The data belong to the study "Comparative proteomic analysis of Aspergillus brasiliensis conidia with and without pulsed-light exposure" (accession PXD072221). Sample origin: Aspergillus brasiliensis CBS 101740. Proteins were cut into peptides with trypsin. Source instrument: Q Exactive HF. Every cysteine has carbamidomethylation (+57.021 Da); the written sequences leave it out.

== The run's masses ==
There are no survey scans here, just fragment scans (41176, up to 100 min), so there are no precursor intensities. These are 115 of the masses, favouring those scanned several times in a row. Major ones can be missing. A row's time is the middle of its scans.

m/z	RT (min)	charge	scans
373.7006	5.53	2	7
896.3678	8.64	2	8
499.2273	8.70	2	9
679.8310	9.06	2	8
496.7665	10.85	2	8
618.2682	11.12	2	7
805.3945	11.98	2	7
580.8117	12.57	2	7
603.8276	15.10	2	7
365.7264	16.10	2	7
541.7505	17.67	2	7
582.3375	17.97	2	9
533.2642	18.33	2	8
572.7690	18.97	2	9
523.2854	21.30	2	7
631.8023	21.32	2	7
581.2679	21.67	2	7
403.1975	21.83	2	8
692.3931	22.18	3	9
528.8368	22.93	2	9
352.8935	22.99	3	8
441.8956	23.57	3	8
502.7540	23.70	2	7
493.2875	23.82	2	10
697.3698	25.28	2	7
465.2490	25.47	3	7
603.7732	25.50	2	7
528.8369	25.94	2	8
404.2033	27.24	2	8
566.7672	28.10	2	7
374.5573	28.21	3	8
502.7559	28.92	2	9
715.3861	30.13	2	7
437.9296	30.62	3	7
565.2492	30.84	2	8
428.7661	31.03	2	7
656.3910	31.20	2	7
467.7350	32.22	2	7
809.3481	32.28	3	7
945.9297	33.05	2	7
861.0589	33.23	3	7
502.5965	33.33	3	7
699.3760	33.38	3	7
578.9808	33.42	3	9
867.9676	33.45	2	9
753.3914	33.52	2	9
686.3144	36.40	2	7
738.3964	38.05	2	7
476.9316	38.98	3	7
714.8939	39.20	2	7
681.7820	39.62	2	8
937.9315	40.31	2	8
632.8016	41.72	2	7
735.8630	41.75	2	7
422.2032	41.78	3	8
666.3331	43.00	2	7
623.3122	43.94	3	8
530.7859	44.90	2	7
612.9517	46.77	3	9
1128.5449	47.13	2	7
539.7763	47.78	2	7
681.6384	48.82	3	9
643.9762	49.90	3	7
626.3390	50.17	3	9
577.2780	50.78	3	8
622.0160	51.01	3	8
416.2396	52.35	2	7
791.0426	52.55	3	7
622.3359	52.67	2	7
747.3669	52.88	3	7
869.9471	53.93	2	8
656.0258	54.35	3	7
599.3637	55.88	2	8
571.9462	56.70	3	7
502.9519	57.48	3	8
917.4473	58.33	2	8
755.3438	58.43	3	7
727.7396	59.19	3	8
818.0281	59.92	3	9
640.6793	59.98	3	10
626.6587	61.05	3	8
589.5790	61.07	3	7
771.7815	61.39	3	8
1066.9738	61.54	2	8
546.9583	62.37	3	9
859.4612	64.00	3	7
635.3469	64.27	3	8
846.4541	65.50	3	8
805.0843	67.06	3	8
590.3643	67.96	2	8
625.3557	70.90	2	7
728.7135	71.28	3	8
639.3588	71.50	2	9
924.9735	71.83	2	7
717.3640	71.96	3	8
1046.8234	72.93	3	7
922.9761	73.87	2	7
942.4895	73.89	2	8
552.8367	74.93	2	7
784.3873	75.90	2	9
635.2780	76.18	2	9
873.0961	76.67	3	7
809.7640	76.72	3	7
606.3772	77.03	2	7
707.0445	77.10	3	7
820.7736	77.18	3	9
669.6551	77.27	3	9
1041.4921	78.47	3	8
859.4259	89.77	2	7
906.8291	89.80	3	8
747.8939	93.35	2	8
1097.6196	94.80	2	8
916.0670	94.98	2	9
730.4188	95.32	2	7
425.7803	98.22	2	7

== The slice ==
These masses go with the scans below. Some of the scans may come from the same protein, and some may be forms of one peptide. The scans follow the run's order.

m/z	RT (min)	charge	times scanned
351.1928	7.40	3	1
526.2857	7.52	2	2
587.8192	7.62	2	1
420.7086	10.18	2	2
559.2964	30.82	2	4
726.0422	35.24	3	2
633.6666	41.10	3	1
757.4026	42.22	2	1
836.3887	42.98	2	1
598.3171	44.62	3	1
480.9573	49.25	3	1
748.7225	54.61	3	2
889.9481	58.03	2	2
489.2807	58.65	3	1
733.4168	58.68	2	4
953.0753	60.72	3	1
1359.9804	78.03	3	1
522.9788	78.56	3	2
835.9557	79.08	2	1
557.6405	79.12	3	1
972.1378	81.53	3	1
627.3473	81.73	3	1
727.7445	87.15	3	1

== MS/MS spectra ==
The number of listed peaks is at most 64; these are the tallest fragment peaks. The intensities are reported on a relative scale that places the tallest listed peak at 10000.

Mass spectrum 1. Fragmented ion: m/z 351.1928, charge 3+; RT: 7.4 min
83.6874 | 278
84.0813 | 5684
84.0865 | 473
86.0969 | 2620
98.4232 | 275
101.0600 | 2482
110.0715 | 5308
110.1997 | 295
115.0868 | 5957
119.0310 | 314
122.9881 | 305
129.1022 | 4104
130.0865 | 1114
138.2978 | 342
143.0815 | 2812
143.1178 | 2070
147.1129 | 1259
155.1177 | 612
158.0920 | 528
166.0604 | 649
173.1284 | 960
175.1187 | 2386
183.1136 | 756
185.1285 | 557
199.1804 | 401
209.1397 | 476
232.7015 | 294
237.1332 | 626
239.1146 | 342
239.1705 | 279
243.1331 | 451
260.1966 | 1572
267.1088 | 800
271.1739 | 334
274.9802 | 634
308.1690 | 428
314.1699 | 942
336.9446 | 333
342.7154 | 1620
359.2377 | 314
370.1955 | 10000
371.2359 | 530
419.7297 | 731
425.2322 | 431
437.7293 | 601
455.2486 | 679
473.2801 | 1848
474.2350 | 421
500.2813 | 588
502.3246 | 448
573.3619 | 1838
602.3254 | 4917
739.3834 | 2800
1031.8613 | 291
Ions assigned: 86.0969 L/I immonium, 110.0715 H immonium, 115.0868 a2, 143.0815 b2, 158.0920 y1-17, 175.1187 y1, 185.1285 AL internal, 209.1397 VH-28 internal, 237.1332 VH internal, 239.1146 HE-28 internal, 267.1088 HE internal, 271.1739 y2-17, 308.1690 AVH internal, 359.2377 y3, 370.1955 y6^2, 419.7297 y7^2, 455.2486 y8^2, 473.2801 y4, 602.3254 y5, 739.3834 y6
Possible peptides:
- AAAVHENALR (prob. 0.99)
Source protein: Nephrocystin 3-like N-terminal domain-containing protein (ASPBRDRAFT_211648, A0A1L9U3L0)

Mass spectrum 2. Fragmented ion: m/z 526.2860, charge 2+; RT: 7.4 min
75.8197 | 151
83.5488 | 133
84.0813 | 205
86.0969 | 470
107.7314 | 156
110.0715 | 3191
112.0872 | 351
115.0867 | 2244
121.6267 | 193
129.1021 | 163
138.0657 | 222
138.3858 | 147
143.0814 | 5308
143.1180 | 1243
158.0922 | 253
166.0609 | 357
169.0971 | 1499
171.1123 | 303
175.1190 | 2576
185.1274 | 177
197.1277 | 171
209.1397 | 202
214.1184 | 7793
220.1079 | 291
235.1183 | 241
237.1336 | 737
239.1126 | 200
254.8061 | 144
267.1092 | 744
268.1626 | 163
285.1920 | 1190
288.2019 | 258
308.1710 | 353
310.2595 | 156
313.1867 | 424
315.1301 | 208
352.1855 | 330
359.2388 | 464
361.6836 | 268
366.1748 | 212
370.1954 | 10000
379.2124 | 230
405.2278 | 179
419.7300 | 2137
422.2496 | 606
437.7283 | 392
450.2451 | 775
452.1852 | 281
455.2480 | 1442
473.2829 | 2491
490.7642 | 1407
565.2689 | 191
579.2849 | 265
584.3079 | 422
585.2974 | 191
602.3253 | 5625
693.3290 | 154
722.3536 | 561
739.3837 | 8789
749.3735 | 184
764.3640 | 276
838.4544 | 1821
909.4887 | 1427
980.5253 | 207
Same neutral mass as scan 1, in a different charge state and at about the same time. Shared peaks include that scan's y1, y3, y4, y5, y6, y6^2, y7^2 and y8^2.
Ions assigned: 86.0969 L/I immonium, 110.0715 H immonium, 112.0872 R-17 immonium, 115.0867 a2, 143.0814 b2, 143.1180 AV-28 internal, 158.0922 y1-17, 171.1123 AV internal, 175.1190 y1, 185.1274 AL internal, 209.1397 VH-28 internal, 214.1184 b3, 237.1336 VH internal, 239.1126 HE-28 internal, 267.1092 HE internal, 285.1920 a4, 288.2019 y2, 308.1710 AVH internal, 313.1867 b4, 315.1301 ENA internal, 359.2388 y3, 361.6836 y6-17^2, 366.1748 VHE internal, 370.1954 y6^2, 419.7300 y7^2, 422.2496 a5, 450.2451 b5, 452.1852 HENA internal, 455.2480 y8^2, 473.2829 y4, 490.7642 y9^2, 579.2849 b6, 585.2974 y5-17, 602.3253 y5, 693.3290 b7, 722.3536 y6-17, 739.3837 y6, 764.3640 b8, 838.4544 y7, 909.4887 y8, 980.5253 y9
Possible peptides:
- AAAVHENALR (prob. 0.99)
Source protein: Nephrocystin 3-like N-terminal domain-containing protein (ASPBRDRAFT_211648, A0A1L9U3L0)

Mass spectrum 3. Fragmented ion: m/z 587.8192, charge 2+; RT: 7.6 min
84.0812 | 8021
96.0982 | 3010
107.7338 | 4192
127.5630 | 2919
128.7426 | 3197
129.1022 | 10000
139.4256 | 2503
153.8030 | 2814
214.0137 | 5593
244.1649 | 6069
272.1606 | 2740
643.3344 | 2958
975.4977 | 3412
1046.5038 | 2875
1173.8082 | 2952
Ions assigned: 84.0812 K-17 immonium, 129.1022 y1-18, 244.1649 y2, 975.4977 y9
Possible peptides:
- KATSIEETAPK (prob. 0.60)
Source protein: Cytoskeleton assembly control protein Sla2 (ASPBRDRAFT_61705, A0A1L9V320), if the peptide is right

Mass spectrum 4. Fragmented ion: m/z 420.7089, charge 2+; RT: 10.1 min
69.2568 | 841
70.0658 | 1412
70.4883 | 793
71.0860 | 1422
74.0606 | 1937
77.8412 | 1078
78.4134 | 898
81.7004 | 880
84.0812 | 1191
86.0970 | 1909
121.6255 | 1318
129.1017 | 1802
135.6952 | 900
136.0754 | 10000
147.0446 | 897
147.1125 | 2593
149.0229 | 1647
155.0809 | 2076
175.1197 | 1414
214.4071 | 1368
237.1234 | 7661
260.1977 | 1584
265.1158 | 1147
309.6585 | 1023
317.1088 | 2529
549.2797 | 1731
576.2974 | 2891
Ions assigned: 74.0606 a1, 84.0812 K-17 immonium, 86.0970 L/I immonium, 129.1017 y1-18, 136.0754 Y immonium, 147.1125 y1, 237.1234 a2, 260.1977 y2, 265.1158 b2, 317.1088 SND internal, 576.2974 y5
Possible peptides:
- TYSNDLK (prob. 0.80)
Source protein: Nephrocystin 3-like N-terminal domain-containing protein (ASPBRDRAFT_211648, A0A1L9U3L0), if the peptide is right

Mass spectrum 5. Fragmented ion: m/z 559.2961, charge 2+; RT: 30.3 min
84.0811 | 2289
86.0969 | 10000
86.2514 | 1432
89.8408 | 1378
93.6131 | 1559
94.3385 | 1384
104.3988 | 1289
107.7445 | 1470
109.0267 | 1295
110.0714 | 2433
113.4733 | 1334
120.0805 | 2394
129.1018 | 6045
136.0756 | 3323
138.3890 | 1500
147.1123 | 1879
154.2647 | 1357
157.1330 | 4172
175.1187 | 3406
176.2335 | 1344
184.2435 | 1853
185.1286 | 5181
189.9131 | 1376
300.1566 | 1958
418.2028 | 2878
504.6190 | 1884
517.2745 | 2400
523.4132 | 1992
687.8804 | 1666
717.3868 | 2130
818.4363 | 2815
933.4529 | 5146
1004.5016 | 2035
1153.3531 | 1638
Ions assigned: 86.0969 L/I immonium, 157.1330 a2, 175.1187 y1, 185.1286 b2, 300.1566 b3, 418.2028 y4, 517.2745 y5, 717.3868 y7, 818.4363 y8, 933.4529 y9, 1004.5016 y10
Possible peptides:
- LADTSLVGGER (prob. 0.99)
Source protein: C-CAP/cofactor C-like domain-containing protein (ASPBRDRAFT_55307, A0A1L9UKA2)

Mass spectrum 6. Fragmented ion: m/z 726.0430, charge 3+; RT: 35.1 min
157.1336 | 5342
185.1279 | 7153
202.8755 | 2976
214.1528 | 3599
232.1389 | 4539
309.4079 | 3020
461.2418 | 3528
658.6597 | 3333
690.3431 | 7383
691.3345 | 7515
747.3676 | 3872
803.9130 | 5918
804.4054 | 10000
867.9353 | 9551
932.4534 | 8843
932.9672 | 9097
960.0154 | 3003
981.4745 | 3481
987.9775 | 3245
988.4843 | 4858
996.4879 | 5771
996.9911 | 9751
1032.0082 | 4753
Ions assigned: 157.1336 a2, 185.1279 b2, 232.1389 y2, 461.2418 y4, 690.3431 y6, 747.3676 y12^2, 803.9130 y13^2, 867.9353 y14^2, 932.4534 y15^2, 981.4745 y8, 987.9775 y16-17^2, 988.4843 y16-17^2 isotope, 996.4879 y16^2, 996.9911 y16^2 isotope, 1032.0082 y17^2
Possible peptides:
- LAQEQLLRDQYQTQTQGR (prob. 0.99)
Source protein: Cytoskeleton assembly control protein Sla2 (ASPBRDRAFT_61705, A0A1L9V320)

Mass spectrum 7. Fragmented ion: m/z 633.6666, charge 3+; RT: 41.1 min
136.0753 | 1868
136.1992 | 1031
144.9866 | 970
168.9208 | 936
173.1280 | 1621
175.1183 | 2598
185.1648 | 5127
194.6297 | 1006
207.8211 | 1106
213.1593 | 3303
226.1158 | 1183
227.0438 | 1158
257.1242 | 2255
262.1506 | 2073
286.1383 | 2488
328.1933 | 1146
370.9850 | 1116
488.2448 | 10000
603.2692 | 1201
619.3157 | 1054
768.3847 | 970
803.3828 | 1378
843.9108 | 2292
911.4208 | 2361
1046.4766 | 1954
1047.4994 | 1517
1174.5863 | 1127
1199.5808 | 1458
Ions assigned: 175.1183 y1, 185.1648 a2, 213.1593 b2, 262.1506 y2, 286.1383 VDA internal, 488.2448 y4, 603.2692 y5, 803.3828 y7, 843.9108 y15^2, 1046.4766 y9, 1174.5863 y10
Possible peptides:
- LVDAVLNKNESLDPESR (prob. 0.99)
Source protein: Peptidase M3A/M3B catalytic domain-containing protein (ASPBRDRAFT_54188, A0A1L9UL03)

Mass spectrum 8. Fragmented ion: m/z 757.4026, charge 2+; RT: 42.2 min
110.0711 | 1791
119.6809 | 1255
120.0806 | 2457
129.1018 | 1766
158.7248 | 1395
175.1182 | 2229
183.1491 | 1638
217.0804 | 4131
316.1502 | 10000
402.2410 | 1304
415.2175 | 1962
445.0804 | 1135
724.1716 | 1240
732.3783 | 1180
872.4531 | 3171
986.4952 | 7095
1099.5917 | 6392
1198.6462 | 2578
Ions assigned: 175.1182 y1, 217.0804 b2, 316.1502 b3, 402.2410 y3, 415.2175 b4, 872.4531 y7, 986.4952 y8, 1099.5917 y9, 1198.6462 y10
Possible peptides:
- TDVVINNNLEVQR (prob. 0.99)
Source protein: Cytoskeleton assembly control protein Sla2 (ASPBRDRAFT_61705, A0A1L9V320)

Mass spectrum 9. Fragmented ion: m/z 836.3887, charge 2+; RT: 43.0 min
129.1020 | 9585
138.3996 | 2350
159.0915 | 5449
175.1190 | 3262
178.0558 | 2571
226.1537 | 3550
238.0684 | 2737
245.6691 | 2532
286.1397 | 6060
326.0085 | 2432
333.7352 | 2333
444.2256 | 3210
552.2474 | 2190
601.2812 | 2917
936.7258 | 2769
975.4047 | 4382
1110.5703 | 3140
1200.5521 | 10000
Ions assigned: 159.0915 W immonium, 175.1190 y1, 226.1537 PK internal, 286.1397 b3, 975.4047 y7, 1200.5521 y9
Possible peptides:
- LGDWPKEYSEYER (prob. 0.90)
Source protein: Nephrocystin 3-like N-terminal domain-containing protein (ASPBRDRAFT_211648, A0A1L9U3L0)

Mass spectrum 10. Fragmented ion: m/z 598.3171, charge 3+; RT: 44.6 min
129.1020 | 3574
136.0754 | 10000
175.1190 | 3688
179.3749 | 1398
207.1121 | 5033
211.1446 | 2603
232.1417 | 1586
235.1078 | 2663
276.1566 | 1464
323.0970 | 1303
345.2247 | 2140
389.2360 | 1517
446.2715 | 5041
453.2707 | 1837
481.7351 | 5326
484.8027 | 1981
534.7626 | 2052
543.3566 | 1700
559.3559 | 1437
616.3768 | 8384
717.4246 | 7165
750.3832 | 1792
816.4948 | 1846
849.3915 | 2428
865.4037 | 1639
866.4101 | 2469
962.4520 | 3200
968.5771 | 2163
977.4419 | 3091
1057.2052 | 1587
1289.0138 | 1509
Ions assigned: 136.0754 Y immonium, 175.1190 y1, 207.1121 a2, 232.1417 y2, 235.1078 b2, 345.2247 y3, 446.2715 y4, 559.3559 y5, 616.3768 y6, 717.4246 y7, 816.4948 y8, 849.3915 b8, 977.4419 b9
Possible peptides:
- YASVHYGAQVTGITLGR (prob. 0.99)
Source protein: sphingolipid C(9)-methyltransferase (ASPBRDRAFT_34826, A0A1L9U4Z8)

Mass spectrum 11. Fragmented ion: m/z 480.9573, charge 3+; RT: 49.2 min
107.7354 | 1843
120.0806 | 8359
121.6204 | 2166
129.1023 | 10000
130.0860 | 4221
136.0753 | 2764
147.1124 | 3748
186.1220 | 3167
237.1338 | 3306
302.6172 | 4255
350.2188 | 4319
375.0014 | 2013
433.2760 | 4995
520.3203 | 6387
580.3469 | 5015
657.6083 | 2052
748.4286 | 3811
Ions assigned: 120.0806 F immonium, 129.1023 y1-18, 130.0860 y1-17, 147.1124 y1, 186.1220 GK internal, 237.1338 b2, 350.2188 b3, 433.2760 y4, 520.3203 b5, 580.3469 y5, 748.4286 b7
Possible peptides:
- VHIVAIDIFTGKK (prob. 0.99)
Source protein: Eukaryotic translation initiation factor 5A (ASPBRDRAFT_40413, A0A1L9UUD4)

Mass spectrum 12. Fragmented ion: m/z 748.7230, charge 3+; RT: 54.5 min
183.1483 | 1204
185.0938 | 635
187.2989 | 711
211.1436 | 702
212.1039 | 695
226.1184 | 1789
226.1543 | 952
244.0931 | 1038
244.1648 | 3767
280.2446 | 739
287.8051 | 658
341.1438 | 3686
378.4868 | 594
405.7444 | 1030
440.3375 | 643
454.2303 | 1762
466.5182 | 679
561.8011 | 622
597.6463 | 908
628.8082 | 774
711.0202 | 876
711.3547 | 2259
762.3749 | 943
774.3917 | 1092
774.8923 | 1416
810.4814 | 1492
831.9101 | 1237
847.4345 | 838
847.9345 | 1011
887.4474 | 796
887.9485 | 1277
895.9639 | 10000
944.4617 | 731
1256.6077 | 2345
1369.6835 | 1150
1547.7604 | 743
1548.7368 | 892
Ions assigned: 183.1483 a2, 211.1436 b2, 212.1039 PN internal, 226.1184 PQ internal, 226.1543 y2-18, 244.0931 QD internal, 244.1648 y2, 341.1438 PQD internal, 405.7444 y7^2, 454.2303 b4, 628.8082 y11^2, 711.0202 y19^3, 762.3749 b7, 810.4814 y7, 847.4345 y15^2, 847.9345 y15^2 isotope, 887.4474 y16-17^2, 887.9485 y16-17^2 isotope, 895.9639 y16^2, 944.4617 b17^2, 1256.6077 y11, 1369.6835 y12
Possible peptides:
- LPQDPPNLLSEDDERPALPK (prob. 0.90)
Source protein: Cytoskeleton assembly control protein Sla2 (ASPBRDRAFT_61705, A0A1L9V320)

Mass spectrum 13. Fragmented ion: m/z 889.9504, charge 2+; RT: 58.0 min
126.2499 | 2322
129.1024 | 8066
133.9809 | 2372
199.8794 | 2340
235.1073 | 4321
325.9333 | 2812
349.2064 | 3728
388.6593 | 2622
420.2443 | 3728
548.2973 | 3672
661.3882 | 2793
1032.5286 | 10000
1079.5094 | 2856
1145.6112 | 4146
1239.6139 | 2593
Ions assigned: 129.1024 a2, 235.1073 FS internal, 349.2064 y3, 420.2443 y4, 548.2973 y5, 661.3882 y6, 1032.5286 y9, 1145.6112 y10
Possible peptides:
- GVFSDQIDQQIQATTK (prob. 0.90)
Source protein: Importin subunit alpha (ASPBRDRAFT_69377, A0A1L9U5E8)

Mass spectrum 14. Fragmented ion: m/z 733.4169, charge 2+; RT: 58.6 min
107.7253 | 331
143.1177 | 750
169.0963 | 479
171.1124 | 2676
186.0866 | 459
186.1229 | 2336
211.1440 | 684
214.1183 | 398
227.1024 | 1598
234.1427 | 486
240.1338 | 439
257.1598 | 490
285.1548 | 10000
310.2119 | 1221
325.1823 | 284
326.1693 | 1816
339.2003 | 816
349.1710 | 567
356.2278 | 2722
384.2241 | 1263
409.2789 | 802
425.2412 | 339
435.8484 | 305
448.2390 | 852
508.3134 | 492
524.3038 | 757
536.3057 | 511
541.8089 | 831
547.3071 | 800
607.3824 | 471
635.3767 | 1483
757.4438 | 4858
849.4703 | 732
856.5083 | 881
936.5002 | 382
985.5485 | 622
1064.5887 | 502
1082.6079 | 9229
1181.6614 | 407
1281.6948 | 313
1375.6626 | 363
Ions assigned: 143.1177 a2, 171.1124 b2, 186.0866 AN internal, 186.1229 NV-28 internal, 211.1440 PL internal, 214.1183 NV internal, 227.1024 PE internal, 234.1427 y2, 257.1598 a3, 285.1548 b3, 310.2119 VPL internal, 326.1693 VPE internal, 349.1710 y3, 356.2278 a4, 384.2241 b4, 409.2789 VPLV internal, 425.2412 VPEV internal, 448.2390 y4, 524.3038 PLVVD internal, 536.3057 PEVPL internal, 541.8089 y10^2, 547.3071 y5, 635.3767 PEVPLV internal, 757.4438 y7, 856.5083 y8, 985.5485 y9, 1064.5887 y10-18, 1082.6079 y10
Possible peptides:
- VANVPEVPLVVDSK (prob. 0.99)
Source protein: Large ribosomal subunit protein uL4 (ASPBRDRAFT_45745, A0A1L9UCZ0)

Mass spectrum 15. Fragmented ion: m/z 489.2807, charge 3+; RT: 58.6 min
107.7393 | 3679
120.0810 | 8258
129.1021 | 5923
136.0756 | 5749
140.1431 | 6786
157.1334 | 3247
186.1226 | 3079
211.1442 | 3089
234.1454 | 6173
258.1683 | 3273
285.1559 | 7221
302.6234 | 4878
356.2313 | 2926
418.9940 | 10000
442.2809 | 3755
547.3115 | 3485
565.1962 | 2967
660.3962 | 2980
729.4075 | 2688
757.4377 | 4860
The same neutral mass as scan 14, at another charge and at about the same time. Recurring here: that scan's b3, y2, y5 and y7.
Ions assigned: 129.1021 y1-18, 234.1454 y2, 285.1559 b3, 547.3115 y5, 660.3962 y6, 757.4377 y7
Possible peptides:
- VANVPEVPLVVDSK (prob. 0.90)
Source protein: Large ribosomal subunit protein uL4 (ASPBRDRAFT_45745, A0A1L9UCZ0)

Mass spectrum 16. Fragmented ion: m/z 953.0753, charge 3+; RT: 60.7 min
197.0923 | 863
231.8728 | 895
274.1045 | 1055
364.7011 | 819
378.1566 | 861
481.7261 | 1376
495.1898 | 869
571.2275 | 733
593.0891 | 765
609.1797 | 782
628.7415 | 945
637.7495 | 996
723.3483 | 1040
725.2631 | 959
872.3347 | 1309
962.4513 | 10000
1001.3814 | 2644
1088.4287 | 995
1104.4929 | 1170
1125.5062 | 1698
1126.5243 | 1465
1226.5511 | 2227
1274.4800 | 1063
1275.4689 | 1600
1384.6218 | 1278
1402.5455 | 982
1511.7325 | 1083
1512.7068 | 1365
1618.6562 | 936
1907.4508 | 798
Ions assigned: 274.1045 SAD internal, 481.7261 y8^2, 495.1898 b4, 571.2275 b10-18^2, 628.7415 b11-18^2, 637.7495 b11^2, 725.2631 b6, 872.3347 b7, 962.4513 y8, 1001.3814 b8, 1088.4287 b9, 1125.5062 y9, 1226.5511 y10, 1274.4800 b11, 1384.6218 y12, 1402.5455 b13, 1512.7068 y14
Possible peptides:
- (+42.01)-ADEHETFESADAGASATYPMQCSALR (prob. 0.90)
Source protein: Eukaryotic translation initiation factor 5A (ASPBRDRAFT_40413, A0A1L9UUD4)

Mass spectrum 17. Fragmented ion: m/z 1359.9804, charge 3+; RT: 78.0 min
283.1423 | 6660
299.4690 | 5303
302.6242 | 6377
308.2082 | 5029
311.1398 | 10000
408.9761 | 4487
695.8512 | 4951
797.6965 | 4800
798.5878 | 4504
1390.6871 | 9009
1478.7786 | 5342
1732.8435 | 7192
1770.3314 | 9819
Ions assigned: 283.1423 a2, 311.1398 b2, 695.8512 y13^2, 1390.6871 y13, 1732.8435 y17
Possible peptides:
- YFIDPTSVSASEM(+15.99)EAGVISGLSSPASSPGVGAEEEGKYVR via the M+1 peak (prob. 0.60)
Source protein: Nephrocystin 3-like N-terminal domain-containing protein (ASPBRDRAFT_211648, A0A1L9U3L0), if the peptide is right

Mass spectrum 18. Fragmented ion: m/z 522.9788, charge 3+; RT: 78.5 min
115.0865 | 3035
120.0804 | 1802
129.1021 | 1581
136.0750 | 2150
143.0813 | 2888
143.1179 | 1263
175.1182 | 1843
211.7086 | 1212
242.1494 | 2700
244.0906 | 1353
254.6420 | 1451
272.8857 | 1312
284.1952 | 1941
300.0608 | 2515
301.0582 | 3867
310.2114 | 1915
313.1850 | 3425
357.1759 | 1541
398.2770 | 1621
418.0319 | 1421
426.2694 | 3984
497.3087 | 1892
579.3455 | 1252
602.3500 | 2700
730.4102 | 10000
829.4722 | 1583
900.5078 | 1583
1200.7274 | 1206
Ions assigned: 115.0865 a2, 129.1021 y1-18, 143.0813 b2, 242.1494 b3, 244.0906 GAD internal, 284.1952 VAL internal, 313.1850 b4, 357.1759 GADL internal, 398.2770 a5, 426.2694 b5, 602.3500 y6, 730.4102 y8, 829.4722 y9, 900.5078 y10
Possible peptides:
- AAVALLQAVGAGADLVK (prob. 0.99)
Source protein: Large ribosomal subunit protein uL4 (ASPBRDRAFT_45745, A0A1L9UCZ0)

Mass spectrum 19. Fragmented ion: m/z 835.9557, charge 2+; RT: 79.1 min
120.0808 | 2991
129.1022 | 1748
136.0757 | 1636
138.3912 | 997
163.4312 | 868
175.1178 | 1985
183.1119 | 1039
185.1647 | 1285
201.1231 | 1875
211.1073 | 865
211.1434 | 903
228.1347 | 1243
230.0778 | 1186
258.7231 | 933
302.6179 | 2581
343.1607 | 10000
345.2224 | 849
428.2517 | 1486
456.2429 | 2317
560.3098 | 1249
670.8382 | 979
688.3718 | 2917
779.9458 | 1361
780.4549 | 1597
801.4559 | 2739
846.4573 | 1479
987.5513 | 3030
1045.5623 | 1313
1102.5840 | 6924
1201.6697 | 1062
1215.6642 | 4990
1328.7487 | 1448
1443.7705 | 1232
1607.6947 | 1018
Ions assigned: 175.1178 y1, 211.1073 b2-17, 228.1347 b2, 230.0778 ND internal, 343.1607 b3, 428.2517 a4, 456.2429 b4, 560.3098 y5, 688.3718 y6, 801.4559 y7, 987.5513 y9, 1102.5840 y10, 1215.6642 y11, 1328.7487 y12, 1443.7705 y13
Possible peptides:
- INDIIDSVLQTGVQR (prob. 0.99)
Source protein: Cytoskeleton assembly control protein Sla2 (ASPBRDRAFT_61705, A0A1L9V320)

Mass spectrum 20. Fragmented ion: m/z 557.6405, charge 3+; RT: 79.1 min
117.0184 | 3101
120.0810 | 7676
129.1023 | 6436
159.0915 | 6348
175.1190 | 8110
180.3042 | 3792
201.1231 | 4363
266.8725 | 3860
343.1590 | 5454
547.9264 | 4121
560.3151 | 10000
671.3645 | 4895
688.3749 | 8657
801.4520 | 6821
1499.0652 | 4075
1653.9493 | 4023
Same neutral mass as scan 19, at another charge and at about the same time. The peaks in common include scan 19's b3, y1, y5, y6 and y7.
Ions assigned: 175.1190 y1, 343.1590 b3, 560.3151 y5, 688.3749 y6, 801.4520 y7
Possible peptides:
- INDIIDSVLQTGVQR (prob. 0.90)
Source protein: Cytoskeleton assembly control protein Sla2 (ASPBRDRAFT_61705, A0A1L9V320)

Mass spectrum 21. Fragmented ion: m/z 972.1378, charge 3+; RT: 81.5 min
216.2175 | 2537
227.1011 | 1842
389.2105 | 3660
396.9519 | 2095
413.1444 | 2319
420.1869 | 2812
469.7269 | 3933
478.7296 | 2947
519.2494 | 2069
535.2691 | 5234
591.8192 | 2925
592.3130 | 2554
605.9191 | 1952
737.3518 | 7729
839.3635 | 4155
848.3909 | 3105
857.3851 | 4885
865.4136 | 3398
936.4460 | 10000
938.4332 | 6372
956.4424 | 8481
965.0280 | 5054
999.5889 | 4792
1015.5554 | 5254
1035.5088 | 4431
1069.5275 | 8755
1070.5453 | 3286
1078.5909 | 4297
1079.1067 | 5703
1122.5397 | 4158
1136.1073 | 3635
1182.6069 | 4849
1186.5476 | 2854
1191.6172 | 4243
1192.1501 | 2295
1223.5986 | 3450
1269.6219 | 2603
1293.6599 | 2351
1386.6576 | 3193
Ions assigned: 389.2105 y3, 420.1869 b8-18^2, 469.7269 b9-18^2, 478.7296 b9^2, 535.2691 b10^2, 591.8192 b11^2, 737.3518 y6, 839.3635 b8-18, 848.3909 y7-17, 857.3851 b8, 865.4136 y7, 936.4460 y8, 938.4332 b9-18, 956.4424 b9, 1035.5088 y9, 1069.5275 b10, 1122.5397 y10, 1182.6069 b11, 1223.5986 y11, 1269.6219 b12, 1386.6576 y12
Possible peptides:
- HASTVEMTVLLSQMYTSVAQGYQNQK (prob. 0.90)
Source protein: Nephrocystin 3-like N-terminal domain-containing protein (ASPBRDRAFT_211648, A0A1L9U3L0)

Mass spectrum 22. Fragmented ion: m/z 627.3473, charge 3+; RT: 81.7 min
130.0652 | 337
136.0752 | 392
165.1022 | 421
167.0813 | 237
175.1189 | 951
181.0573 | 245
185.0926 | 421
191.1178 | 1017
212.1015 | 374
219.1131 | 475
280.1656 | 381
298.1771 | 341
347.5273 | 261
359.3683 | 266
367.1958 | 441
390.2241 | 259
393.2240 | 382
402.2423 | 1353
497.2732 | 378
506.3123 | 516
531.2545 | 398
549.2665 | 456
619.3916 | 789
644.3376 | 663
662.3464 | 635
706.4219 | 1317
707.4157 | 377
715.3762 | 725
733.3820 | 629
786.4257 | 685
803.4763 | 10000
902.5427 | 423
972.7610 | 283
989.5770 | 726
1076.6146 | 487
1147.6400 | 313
Ions assigned: 167.0813 PS-18 internal, 175.1189 y1, 185.0926 PS internal, 191.1178 a2, 219.1131 b2, 280.1656 PSL-18 internal, 298.1771 PSL internal, 393.2240 y3, 402.2423 y7^2, 506.3123 y4, 531.2545 b6-18, 549.2665 b6, 619.3916 y5, 644.3376 b7-18, 662.3464 b7, 706.4219 y6, 715.3762 b8-18, 733.3820 b8, 803.4763 y7, 902.5427 y8, 989.5770 y9, 1076.6146 y10, 1147.6400 y11
Possible peptides:
- FATASALAASSVPSLLFAR (prob. 0.99)
Source protein: Large ribosomal subunit protein uL4 (ASPBRDRAFT_45745, A0A1L9UCZ0)

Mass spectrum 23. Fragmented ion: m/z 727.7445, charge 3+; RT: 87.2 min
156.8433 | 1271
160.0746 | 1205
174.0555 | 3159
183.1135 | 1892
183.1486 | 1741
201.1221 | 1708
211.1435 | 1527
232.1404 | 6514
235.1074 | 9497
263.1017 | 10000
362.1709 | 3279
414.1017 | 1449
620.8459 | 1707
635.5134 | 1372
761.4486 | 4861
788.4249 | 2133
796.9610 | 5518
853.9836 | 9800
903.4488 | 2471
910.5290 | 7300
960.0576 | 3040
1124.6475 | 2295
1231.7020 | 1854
Ions assigned: 183.1486 PL-28 internal, 211.1435 PL internal, 232.1404 y2, 235.1074 a2, 263.1017 b2, 362.1709 b3, 761.4486 y14^2, 796.9610 y15^2, 853.9836 y16^2, 910.5290 y17^2, 960.0576 y18^2, 1124.6475 y10
Possible peptides:
- DFVLNAGALRPLLNLINDGR (prob. 0.90)
Source protein: Importin subunit alpha (ASPBRDRAFT_69377, A0A1L9U5E8)

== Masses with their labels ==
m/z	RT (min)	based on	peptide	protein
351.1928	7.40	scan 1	AAAVHENALR	Nephrocystin 3-like N-terminal domain-containing protein (A0A1L9U3L0)
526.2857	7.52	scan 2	AAAVHENALR	Nephrocystin 3-like N-terminal domain-containing protein (A0A1L9U3L0)
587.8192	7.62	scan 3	KATSIEETAPK (uncertain)	Cytoskeleton assembly control protein Sla2 (A0A1L9V320), if the peptide is right
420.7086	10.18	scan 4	TYSNDLK (uncertain)	Nephrocystin 3-like N-terminal domain-containing protein (A0A1L9U3L0), if the peptide is right
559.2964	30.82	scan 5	LADTSLVGGER	C-CAP/cofactor C-like domain-containing protein (A0A1L9UKA2)
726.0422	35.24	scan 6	LAQEQLLRDQYQTQTQGR	Cytoskeleton assembly control protein Sla2 (A0A1L9V320)
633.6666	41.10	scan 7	LVDAVLNKNESLDPESR	Peptidase M3A/M3B catalytic domain-containing protein (A0A1L9UL03)
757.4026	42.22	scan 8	TDVVINNNLEVQR	Cytoskeleton assembly control protein Sla2 (A0A1L9V320)
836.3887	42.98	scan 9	LGDWPKEYSEYER	Nephrocystin 3-like N-terminal domain-containing protein (A0A1L9U3L0)
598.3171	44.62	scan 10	YASVHYGAQVTGITLGR	sphingolipid C(9)-methyltransferase (A0A1L9U4Z8)
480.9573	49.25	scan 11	VHIVAIDIFTGKK	Eukaryotic translation initiation factor 5A (A0A1L9UUD4)
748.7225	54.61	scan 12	LPQDPPNLLSEDDERPALPK	Cytoskeleton assembly control protein Sla2 (A0A1L9V320)
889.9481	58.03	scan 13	GVFSDQIDQQIQATTK	Importin subunit alpha (A0A1L9U5E8)
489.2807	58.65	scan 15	VANVPEVPLVVDSK	Large ribosomal subunit protein uL4 (A0A1L9UCZ0)
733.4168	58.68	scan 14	VANVPEVPLVVDSK	Large ribosomal subunit protein uL4 (A0A1L9UCZ0)
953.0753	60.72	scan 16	(+42.01)-ADEHETFESADAGASATYPMQCSALR	Eukaryotic translation initiation factor 5A (A0A1L9UUD4)
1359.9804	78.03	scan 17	YFIDPTSVSASEM(+15.99)EAGVISGLSSPASSPGVGAEEEGKYVR via the M+1 peak (uncertain)	Nephrocystin 3-like N-terminal domain-containing protein (A0A1L9U3L0), if the peptide is right
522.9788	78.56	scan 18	AAVALLQAVGAGADLVK	Large ribosomal subunit protein uL4 (A0A1L9UCZ0)
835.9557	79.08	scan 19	INDIIDSVLQTGVQR	Cytoskeleton assembly control protein Sla2 (A0A1L9V320)
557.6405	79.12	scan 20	INDIIDSVLQTGVQR	Cytoskeleton assembly control protein Sla2 (A0A1L9V320)
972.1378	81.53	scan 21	HASTVEMTVLLSQMYTSVAQGYQNQK	Nephrocystin 3-like N-terminal domain-containing protein (A0A1L9U3L0)
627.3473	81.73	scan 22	FATASALAASSVPSLLFAR	Large ribosomal subunit protein uL4 (A0A1L9UCZ0)
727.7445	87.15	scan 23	DFVLNAGALRPLLNLINDGR	Importin subunit alpha (A0A1L9U5E8)

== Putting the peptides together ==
- Scans 1, 2, 9 and 21: 3 peptides of Nephrocystin 3-like N-terminal domain-containing protein (ASPBRDRAFT_211648, A0A1L9U3L0). These scans cover residues 1889-1914, 1927-1936 and 1989-2001 of its 2059 residues. Scans 4 and 17 may belong here too.
- Scans 6, 8, 12, 19 and 20: 4 peptides of Cytoskeleton assembly control protein Sla2 (ASPBRDRAFT_61705, A0A1L9V320). These scans cover residues 254-273, 354-371, 634-648 and 771-783 of its 1043 residues. Scan 3 may belong here too.
- Scans 11 and 16: 2 peptides of Eukaryotic translation initiation factor 5A (ASPBRDRAFT_40413, A0A1L9UUD4). These scans cover residues 2-27 and 57-69 of its 159 residues.
- Scans 13 and 23: 2 peptides of Importin subunit alpha (ASPBRDRAFT_69377, A0A1L9U5E8). These scans cover residues 89-104 and 202-221 of its 548 residues.
- Scans 14, 15, 18 and 22: 3 peptides of Large ribosomal subunit protein uL4 (ASPBRDRAFT_45745, A0A1L9UCZ0). These scans cover residues 79-97, 101-114 and 126-142 of its 330 residues.